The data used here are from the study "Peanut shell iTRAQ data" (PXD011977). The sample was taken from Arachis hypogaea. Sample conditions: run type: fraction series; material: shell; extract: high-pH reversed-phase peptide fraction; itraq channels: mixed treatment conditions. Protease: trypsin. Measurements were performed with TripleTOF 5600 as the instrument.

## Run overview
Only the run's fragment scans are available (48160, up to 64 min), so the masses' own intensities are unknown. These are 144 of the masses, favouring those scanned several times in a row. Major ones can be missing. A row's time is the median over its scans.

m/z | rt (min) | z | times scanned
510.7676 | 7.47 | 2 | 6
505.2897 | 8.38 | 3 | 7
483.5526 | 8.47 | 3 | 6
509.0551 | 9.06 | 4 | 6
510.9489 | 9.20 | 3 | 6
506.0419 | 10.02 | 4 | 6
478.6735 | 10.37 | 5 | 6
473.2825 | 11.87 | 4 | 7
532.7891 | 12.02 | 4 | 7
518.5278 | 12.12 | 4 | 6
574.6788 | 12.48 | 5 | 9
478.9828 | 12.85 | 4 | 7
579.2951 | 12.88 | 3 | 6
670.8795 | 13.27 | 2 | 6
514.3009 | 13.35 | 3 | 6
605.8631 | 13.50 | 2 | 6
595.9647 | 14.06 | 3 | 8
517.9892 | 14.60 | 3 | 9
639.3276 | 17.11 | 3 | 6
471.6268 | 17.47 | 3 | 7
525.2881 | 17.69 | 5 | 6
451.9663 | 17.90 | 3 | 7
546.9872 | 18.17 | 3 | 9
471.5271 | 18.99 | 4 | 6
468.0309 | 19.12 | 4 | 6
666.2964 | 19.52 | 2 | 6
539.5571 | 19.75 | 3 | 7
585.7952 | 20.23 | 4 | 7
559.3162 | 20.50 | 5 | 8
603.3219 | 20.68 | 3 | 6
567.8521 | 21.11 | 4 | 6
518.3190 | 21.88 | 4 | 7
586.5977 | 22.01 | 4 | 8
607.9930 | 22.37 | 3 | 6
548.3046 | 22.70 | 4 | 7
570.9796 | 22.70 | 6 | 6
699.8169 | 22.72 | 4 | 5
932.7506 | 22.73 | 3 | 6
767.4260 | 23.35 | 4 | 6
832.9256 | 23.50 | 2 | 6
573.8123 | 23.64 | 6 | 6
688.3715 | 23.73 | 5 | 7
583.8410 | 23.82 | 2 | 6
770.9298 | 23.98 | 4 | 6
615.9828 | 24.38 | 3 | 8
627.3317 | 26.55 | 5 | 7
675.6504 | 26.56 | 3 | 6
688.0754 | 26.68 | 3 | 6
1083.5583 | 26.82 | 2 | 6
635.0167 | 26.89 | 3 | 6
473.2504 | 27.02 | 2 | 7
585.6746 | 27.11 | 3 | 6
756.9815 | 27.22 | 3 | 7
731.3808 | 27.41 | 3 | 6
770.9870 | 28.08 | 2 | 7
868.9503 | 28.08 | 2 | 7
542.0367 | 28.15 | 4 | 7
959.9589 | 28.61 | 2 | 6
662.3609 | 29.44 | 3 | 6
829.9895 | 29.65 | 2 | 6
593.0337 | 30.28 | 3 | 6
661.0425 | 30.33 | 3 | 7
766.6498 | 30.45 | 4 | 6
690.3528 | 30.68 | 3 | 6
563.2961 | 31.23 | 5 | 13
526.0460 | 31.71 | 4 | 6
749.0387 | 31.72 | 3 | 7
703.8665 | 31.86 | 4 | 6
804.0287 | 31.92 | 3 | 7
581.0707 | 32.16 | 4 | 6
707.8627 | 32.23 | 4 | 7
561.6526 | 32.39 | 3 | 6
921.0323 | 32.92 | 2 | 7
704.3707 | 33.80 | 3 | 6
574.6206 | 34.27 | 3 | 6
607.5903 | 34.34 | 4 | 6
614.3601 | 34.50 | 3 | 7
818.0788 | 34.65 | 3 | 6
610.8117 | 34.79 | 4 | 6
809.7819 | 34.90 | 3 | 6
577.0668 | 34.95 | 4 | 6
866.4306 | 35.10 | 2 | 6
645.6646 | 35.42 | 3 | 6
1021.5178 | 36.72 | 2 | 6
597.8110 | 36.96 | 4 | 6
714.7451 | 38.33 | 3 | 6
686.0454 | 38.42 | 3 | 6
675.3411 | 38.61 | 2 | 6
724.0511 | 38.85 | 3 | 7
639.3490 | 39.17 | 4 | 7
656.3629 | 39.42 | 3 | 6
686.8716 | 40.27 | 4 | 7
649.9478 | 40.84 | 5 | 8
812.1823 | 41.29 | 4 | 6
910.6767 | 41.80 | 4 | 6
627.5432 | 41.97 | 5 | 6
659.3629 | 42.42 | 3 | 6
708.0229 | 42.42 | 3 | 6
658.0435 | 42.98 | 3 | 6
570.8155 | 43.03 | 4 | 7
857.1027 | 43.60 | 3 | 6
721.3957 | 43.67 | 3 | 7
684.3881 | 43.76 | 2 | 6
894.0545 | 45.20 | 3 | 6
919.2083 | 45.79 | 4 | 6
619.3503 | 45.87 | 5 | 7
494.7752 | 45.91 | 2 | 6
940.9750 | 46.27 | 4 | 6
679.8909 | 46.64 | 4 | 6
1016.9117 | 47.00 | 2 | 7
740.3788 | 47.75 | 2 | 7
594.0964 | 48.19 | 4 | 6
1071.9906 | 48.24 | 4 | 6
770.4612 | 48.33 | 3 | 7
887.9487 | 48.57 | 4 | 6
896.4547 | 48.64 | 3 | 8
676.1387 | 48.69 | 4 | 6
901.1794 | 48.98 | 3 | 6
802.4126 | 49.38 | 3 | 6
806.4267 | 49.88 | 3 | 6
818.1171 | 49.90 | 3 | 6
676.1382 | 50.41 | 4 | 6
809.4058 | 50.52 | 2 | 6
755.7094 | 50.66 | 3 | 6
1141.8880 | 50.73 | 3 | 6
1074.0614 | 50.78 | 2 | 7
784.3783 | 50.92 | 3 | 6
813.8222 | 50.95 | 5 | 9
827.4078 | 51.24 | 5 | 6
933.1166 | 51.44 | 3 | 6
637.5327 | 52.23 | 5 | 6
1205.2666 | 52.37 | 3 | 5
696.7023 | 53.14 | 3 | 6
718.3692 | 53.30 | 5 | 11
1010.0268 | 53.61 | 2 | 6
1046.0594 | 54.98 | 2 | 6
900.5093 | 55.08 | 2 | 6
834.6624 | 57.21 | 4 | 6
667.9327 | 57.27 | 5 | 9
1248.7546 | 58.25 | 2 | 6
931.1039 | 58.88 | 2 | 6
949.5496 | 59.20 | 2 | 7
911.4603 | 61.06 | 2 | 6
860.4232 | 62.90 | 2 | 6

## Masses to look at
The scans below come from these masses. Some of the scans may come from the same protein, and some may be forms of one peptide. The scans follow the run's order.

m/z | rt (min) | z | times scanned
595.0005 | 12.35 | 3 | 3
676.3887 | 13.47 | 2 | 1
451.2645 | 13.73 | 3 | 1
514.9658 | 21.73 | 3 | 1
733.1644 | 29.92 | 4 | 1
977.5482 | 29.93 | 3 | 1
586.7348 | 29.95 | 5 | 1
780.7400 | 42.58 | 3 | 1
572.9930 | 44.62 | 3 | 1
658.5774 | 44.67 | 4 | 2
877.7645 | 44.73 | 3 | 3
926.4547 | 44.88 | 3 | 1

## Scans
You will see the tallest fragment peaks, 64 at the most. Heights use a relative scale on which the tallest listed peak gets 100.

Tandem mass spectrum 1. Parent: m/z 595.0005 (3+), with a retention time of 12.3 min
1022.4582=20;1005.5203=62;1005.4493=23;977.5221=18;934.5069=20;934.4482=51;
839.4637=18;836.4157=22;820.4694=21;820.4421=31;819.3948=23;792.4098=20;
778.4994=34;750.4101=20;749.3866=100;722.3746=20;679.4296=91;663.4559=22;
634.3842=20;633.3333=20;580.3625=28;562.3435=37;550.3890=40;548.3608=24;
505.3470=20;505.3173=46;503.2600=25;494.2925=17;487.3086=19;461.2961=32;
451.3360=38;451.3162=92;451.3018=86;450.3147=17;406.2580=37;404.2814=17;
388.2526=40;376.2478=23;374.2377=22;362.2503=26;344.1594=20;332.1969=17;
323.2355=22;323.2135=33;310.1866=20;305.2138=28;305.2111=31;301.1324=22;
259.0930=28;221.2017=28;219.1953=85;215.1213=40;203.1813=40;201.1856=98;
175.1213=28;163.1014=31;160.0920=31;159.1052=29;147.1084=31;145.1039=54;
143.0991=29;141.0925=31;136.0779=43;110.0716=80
Identified fragments: 451.32: y1 | 580.36: y2 | 679.43: y3 | 778.50: y4 | 406.26: b1 | 749.39: b4 | 820.44: b5 | 1005.52: b7 | 562.34: y2-H2O | 487.31: b2-H2O | 977.52: a7 | 305.21: intact tag
Proposed sequence: (itraq8)-TVEDANAVVEK(itraq8) 99%

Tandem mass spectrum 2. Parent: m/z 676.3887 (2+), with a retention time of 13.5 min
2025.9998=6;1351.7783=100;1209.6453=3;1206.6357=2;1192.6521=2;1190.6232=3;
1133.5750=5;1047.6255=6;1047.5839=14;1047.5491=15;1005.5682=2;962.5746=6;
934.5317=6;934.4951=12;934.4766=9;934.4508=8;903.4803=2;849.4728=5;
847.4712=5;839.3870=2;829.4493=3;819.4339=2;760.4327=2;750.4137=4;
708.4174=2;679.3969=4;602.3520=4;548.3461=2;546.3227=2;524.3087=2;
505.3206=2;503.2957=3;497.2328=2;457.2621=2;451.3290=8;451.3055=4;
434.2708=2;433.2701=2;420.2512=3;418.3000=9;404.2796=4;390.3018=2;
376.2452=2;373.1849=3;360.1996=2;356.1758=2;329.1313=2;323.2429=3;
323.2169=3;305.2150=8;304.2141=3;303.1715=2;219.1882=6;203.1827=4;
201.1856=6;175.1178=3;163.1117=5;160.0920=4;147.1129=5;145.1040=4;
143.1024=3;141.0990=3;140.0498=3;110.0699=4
Identified fragments: 175.12: y1 | 303.17: y2 | 503.30: y4 | 602.35: y5 | 760.43: y7 | 847.47: y8 | 934.50: y9 | 418.30: b1 | 505.32: b2 | 679.40: b4 | 962.57: b7 | 373.18: y3-NH3 | 829.45: y8-H2O | 390.30: a1 | 1351.78: p | 305.22: intact tag
Proposed sequence: (itraq8)-ISSSAVLSQR 99%

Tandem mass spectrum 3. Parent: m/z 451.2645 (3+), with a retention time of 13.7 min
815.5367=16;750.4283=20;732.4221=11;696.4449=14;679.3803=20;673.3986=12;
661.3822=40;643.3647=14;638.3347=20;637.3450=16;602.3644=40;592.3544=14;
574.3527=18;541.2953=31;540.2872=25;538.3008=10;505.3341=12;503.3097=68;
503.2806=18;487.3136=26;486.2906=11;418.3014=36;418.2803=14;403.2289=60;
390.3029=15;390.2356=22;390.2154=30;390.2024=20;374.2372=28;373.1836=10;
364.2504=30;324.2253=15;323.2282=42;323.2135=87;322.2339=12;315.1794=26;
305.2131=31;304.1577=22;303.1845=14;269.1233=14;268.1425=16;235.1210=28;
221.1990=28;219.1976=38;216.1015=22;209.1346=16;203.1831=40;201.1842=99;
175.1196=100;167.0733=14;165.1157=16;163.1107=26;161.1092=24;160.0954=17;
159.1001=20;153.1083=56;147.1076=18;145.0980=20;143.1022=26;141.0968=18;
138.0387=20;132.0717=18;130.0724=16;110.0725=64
Same neutral mass as scan 2, at another charge and at about the same time. Recurring here: that scan's b1, y1 and y5.
Identified fragments: 175.12: y1 | 390.22: y3 | 602.36: y5 | 673.40: y6 | 418.30: b1 | 505.33: b2 | 592.35: b3 | 679.38: b4 | 750.43: b5 | 373.18: y3-NH3 | 487.31: b2-H2O | 574.35: b3-H2O | 661.38: b4-H2O | 732.42: b5-H2O | 390.30: a1 | 305.21: intact tag
Proposed sequence: (itraq8)-ISSSAVLSQR 99%

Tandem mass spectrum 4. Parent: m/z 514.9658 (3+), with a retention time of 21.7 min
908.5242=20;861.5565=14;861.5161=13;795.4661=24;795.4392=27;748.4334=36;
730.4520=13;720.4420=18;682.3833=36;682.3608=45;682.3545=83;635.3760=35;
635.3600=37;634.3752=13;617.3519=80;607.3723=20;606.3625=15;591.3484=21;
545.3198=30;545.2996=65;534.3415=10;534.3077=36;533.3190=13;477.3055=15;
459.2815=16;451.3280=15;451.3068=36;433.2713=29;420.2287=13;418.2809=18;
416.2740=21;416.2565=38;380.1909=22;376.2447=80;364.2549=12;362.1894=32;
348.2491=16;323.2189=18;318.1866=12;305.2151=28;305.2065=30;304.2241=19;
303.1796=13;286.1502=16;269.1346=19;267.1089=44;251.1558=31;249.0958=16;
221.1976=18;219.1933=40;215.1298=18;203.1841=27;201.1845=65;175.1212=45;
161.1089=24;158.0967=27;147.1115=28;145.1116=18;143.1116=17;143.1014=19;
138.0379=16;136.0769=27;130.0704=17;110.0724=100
Identified fragments: 175.12: y1 | 303.18: y2 | 416.26: y3 | 545.30: y4 | 682.36: y5 | 795.44: y6 | 908.52: y7 | 376.24: b1 | 477.31: b2 | 534.31: b3 | 635.36: b4 | 748.43: b5 | 861.52: b6 | 286.15: y2-NH3 | 459.28: b2-H2O | 617.35: b4-H2O | 730.45: b5-H2O | 348.25: a1 | 380.19: int(LHE) | 110.07: imm(H)
Proposed sequence: (itraq8)-ATGTLLHELQR 99%

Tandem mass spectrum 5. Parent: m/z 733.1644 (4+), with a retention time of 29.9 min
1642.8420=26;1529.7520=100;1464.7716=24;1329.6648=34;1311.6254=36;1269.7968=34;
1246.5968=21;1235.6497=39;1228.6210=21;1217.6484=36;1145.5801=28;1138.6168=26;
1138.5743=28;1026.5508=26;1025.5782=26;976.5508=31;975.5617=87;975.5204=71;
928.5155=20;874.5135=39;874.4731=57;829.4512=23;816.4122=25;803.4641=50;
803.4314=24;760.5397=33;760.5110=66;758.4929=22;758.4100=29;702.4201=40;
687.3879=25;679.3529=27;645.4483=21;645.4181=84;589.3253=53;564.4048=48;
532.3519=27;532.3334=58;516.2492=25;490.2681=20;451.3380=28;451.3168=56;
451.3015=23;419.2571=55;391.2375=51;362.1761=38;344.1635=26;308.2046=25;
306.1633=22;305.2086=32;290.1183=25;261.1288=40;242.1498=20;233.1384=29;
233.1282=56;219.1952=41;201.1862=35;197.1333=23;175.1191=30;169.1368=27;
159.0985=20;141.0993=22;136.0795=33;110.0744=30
Identified fragments: 451.32: y1 | 564.40: y2 | 760.51: y4 | 1269.80: y9 | 679.35: b4 | 816.41: b5 | 1145.58: b8 | 1246.60: b9 | 1228.62: b9-H2O | 1329.66: b10-H2O | 1529.75: b12-H2O | 1642.84: b13-H2O | 975.52: b16-H2O(2+) | 305.21: intact tag
Proposed sequence: (itraq8)-DATSHVTETTVTLPPITTPVIK(itraq8) 90%

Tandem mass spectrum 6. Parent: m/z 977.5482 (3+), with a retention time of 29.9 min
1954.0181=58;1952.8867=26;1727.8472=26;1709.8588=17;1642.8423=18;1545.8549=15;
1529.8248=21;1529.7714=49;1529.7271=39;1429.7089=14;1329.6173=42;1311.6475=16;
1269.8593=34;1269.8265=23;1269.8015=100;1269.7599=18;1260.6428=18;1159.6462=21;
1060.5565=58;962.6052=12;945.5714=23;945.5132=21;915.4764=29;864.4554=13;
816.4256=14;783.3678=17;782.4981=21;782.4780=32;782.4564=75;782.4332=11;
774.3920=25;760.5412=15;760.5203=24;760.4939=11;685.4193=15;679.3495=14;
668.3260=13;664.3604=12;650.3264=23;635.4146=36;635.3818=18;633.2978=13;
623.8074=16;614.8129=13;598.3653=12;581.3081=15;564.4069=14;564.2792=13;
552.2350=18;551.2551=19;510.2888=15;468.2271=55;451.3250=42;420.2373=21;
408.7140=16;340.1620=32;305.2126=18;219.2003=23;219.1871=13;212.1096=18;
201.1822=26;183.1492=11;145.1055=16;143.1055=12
Identified fragments: 451.33: y1 | 564.41: y2 | 760.52: y4 | 962.61: y6 | 1269.80: y9 | 635.41: y9(2+) | 420.24: b1 | 679.35: b4 | 816.43: b5 | 408.71: b5(2+) | 915.48: b6 | 623.81: b9(2+) | 774.39: b12(2+) | 945.57: y6-NH3 | 564.28: b8-H2O(2+) | 614.81: b9-H2O(2+) | 1529.77: b12-H2O | 1642.84: b13-H2O | 510.29: int(PPITT) | 305.21: intact tag
Proposed sequence: (itraq8)-DATSHVTETTVTLPPITTPVIK(itraq8) picked at isotope +1 99%

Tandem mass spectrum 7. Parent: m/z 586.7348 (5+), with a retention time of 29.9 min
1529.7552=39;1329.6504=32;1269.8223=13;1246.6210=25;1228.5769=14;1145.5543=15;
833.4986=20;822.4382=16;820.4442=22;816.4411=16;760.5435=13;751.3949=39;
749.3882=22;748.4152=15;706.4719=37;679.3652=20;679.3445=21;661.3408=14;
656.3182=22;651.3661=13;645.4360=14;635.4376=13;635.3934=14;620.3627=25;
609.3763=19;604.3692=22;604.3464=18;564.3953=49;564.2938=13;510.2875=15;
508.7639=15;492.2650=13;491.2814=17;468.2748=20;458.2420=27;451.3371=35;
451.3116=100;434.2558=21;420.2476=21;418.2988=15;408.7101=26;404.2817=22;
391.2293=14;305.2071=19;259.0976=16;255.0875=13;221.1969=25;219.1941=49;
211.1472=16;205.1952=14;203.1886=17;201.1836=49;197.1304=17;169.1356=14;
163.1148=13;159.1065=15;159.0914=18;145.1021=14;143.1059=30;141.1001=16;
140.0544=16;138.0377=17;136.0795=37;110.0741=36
The same neutral mass as scan 5, in a different charge state and at about the same time. Recurring here: scan 5's b4, b8, b9, y1, y2 and y9.
Identified fragments: 451.31: y1 | 564.40: y2 | 1269.82: y9 | 420.25: b1 | 491.28: b2 | 679.37: b4 | 408.71: b5(2+) | 458.24: b6(2+) | 508.76: b7(2+) | 1145.55: b8 | 1246.62: b9 | 661.34: b4-H2O | 564.29: b8-H2O(2+) | 1329.65: b10-H2O | 1529.76: b12-H2O | 510.29: int(PPITT) | 110.07: imm(H)
Proposed sequence: (itraq8)-DATSHVTETTVTLPPITTPVIK(itraq8) 99%

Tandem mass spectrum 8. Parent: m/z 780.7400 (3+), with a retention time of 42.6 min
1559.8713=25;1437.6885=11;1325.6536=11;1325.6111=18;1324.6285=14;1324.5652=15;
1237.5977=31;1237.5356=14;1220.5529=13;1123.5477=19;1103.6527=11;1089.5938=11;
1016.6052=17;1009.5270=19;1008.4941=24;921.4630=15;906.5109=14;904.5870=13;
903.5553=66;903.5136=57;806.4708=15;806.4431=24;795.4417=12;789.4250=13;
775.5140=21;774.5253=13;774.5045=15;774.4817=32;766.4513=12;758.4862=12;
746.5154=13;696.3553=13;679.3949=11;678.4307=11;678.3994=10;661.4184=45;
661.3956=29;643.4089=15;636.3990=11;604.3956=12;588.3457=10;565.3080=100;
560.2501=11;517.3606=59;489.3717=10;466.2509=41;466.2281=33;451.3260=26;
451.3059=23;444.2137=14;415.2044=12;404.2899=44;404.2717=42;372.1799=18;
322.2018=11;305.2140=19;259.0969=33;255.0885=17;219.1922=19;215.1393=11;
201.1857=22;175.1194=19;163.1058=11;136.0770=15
Identified fragments: 175.12: y1 | 565.31: y5 | 678.40: y6 | 806.44: y7 | 921.46: y8 | 1008.49: y9 | 1123.55: y10 | 1237.60: y11 | 1324.63: y12 | 1437.69: y13 | 517.36: b2 | 604.40: b3 | 661.42: b4 | 774.50: b5 | 903.56: b6 | 1103.65: b8 | 789.43: y7-NH3 | 1220.55: y11-NH3 | 643.41: b4-H2O | 489.37: a2 | 305.21: intact tag
Proposed sequence: (itraq8)-VISGIEISNDSDQIVGSFR 99%

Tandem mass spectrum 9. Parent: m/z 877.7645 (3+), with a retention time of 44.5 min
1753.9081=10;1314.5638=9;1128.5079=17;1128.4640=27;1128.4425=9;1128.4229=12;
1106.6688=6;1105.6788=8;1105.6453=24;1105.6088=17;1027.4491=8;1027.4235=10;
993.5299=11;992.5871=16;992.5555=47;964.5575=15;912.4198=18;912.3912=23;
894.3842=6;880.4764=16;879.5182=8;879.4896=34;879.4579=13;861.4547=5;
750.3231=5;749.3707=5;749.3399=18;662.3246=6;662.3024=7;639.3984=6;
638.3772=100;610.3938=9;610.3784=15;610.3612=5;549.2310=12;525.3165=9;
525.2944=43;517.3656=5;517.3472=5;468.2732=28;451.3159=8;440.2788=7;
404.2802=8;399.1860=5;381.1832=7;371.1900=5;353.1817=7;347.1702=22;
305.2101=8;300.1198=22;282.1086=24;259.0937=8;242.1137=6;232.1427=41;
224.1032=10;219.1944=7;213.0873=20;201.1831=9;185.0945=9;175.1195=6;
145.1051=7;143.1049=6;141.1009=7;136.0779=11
Identified fragments: 175.12: y1 | 232.14: y2 | 347.17: y3 | 549.23: y5 | 662.30: y6 | 749.34: y7 | 912.42: y8 | 1027.42: y9 | 1128.46: y10 | 1314.56: y12 | 468.27: b1 | 525.29: b2 | 638.38: b3 | 879.49: b6 | 992.59: b7 | 1105.65: b8 | 894.38: y8-H2O | 440.28: a1 | 610.39: a3 | 213.09: int(PD) | 224.10: int(PSG-H2O) | 242.11: int(PSG) | 282.11: int(PDS-H2O) | 300.12: int(PDS) | 399.19: int(PDSV) | 136.08: imm(Y) | 305.21: intact tag
Proposed sequence: (itraq8)-YGLPSGLLPDSVTDYSLSDDGR 99%

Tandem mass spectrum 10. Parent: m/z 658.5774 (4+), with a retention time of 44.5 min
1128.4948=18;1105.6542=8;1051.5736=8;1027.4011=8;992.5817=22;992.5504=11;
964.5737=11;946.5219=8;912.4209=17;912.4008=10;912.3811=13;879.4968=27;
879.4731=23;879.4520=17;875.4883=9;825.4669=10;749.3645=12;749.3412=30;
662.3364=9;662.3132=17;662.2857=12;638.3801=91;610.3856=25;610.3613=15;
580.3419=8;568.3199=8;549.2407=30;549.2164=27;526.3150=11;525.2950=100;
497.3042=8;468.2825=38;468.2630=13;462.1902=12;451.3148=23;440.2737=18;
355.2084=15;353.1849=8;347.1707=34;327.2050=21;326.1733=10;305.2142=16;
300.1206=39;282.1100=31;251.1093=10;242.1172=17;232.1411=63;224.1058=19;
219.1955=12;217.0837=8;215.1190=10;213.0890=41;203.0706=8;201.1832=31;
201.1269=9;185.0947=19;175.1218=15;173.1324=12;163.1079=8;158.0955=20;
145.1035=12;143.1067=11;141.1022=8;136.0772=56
The same neutral mass as scan 9, at another charge and at about the same time. Recurring here: scan 9's b7, b8, y1, y2, y3, y6, y7 and y8.
Identified fragments: 175.12: y1 | 232.14: y2 | 347.17: y3 | 462.19: y4 | 549.22: y5 | 662.31: y6 | 749.34: y7 | 912.40: y8 | 1128.49: y10 | 468.28: b1 | 525.30: b2 | 638.38: b3 | 879.50: b6 | 992.58: b7 | 1105.65: b8 | 158.10: y1-NH3 | 440.27: a1 | 497.30: a2 | 610.39: a3 | 964.57: a7 | 185.09: int(PS) | 213.09: int(PD) | 217.08: int(TD) | 282.11: int(PDS-H2O) | 300.12: int(PDS) | 326.17: int(LPD) | 136.08: imm(Y) | 305.21: intact tag
Proposed sequence: (itraq8)-YGLPSGLLPDSVTDYSLSDDGR 99%

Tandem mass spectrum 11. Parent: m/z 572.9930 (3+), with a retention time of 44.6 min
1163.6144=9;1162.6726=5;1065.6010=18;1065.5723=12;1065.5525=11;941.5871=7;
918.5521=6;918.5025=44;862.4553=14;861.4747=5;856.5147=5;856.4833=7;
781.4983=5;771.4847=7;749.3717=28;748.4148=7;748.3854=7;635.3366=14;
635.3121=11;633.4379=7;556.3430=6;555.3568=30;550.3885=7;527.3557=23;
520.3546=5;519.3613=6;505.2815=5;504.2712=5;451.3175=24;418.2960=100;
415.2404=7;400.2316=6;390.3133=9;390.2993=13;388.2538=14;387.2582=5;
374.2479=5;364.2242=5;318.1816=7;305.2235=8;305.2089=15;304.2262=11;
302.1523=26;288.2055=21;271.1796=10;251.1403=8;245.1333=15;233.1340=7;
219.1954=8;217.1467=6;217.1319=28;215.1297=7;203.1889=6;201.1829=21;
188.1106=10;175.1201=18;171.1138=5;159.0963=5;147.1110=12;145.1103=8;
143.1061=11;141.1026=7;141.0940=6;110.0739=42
Identified fragments: 175.12: y1 | 288.21: y2 | 504.27: y4 | 635.31: y5 | 748.41: y6 | 861.47: y7 | 918.50: y8 | 1065.57: y9 | 418.30: b1 | 555.36: b2 | 856.48: b5 | 271.18: y2-NH3 | 390.30: a1 | 527.36: a2 | 171.11: int(GL) | 245.13: int(LM) | 318.18: int(FGL) | 110.07: imm(H) | 305.21: intact tag
Proposed sequence: (itraq8)-LHPFGLLMSELR 99%

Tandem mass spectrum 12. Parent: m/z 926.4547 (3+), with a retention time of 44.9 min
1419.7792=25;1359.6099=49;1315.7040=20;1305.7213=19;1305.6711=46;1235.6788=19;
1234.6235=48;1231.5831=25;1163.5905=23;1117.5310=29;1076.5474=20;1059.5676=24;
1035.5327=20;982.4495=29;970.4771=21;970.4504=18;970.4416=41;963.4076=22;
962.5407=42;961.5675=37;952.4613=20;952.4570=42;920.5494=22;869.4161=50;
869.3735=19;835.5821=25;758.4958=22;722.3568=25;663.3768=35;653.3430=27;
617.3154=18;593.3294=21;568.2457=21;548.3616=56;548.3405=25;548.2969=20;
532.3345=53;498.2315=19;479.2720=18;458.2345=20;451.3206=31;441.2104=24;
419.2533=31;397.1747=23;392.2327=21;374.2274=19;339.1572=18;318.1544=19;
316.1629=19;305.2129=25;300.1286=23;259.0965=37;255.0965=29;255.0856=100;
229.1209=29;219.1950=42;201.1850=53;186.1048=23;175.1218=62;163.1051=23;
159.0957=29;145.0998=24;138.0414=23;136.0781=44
Identified fragments: 175.12: y1 | 548.36: y4 | 663.38: y5 | 1076.55: y9 | 1163.59: y10 | 1234.62: y11 | 1305.67: y12 | 479.27: b2 | 653.34: b4 | 869.42: b6 | 970.45: b7 | 1117.53: b8 | 1231.58: b9 | 1359.61: b10 | 1059.57: y9-NH3 | 548.30: b3-H2O | 722.36: b5-H2O | 952.46: b7-H2O | 305.21: intact tag
Proposed sequence: (itraq8)-SSSSSETFNQLAASDGQIDFLIR 99%

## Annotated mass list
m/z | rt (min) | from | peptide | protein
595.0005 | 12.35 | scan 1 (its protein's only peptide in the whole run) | (itraq8)-TVEDANAVVEK(itraq8) | Small ribosomal subunit protein cS22 (A0A445BZI1) (rests on one peptide)
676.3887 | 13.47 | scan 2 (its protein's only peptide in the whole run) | (itraq8)-ISSSAVLSQR | Membrane insertase YidC/Oxa/ALB C-terminal domain-containing protein (A0A445DRE5) (rests on one peptide)
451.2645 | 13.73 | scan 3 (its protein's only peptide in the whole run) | (itraq8)-ISSSAVLSQR | Membrane insertase YidC/Oxa/ALB C-terminal domain-containing protein (A0A445DRE5) (rests on one peptide)
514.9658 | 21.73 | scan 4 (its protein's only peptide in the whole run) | (itraq8)-ATGTLLHELQR | Uncharacterized protein (A0A445EXA4) (rests on one peptide)
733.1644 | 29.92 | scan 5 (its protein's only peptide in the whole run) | (itraq8)-DATSHVTETTVTLPPITTPVIK(itraq8) | Uncharacterized protein (A0A445BP91) (rests on one peptide)
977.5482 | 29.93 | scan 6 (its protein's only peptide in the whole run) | (itraq8)-DATSHVTETTVTLPPITTPVIK(itraq8) picked at isotope +1 | Uncharacterized protein (A0A445BP91) (rests on one peptide)
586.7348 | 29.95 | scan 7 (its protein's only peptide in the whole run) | (itraq8)-DATSHVTETTVTLPPITTPVIK(itraq8) | Uncharacterized protein (A0A445BP91) (rests on one peptide)
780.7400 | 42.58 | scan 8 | (itraq8)-VISGIEISNDSDQIVGSFR | GYF domain-containing protein (A0A444YSH4)
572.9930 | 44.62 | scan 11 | (itraq8)-LHPFGLLMSELR | GYF domain-containing protein (A0A444YSH4)
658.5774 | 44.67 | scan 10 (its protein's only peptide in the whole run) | (itraq8)-YGLPSGLLPDSVTDYSLSDDGR | Uncharacterized protein (A0A444ZRP5) (rests on one peptide)
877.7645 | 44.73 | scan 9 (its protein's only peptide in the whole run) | (itraq8)-YGLPSGLLPDSVTDYSLSDDGR | Uncharacterized protein (A0A444ZRP5) (rests on one peptide)
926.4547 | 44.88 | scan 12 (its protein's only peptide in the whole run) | (itraq8)-SSSSSETFNQLAASDGQIDFLIR | PX domain-containing protein (A0A444XXA6) (rests on one peptide)

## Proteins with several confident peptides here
- Scans 8 and 11: 2 peptides of GYF domain-containing protein (Ahy_B06g084684, A0A444YSH4). These scans cover residues 401-419 and 722-733 of its 1600 residues.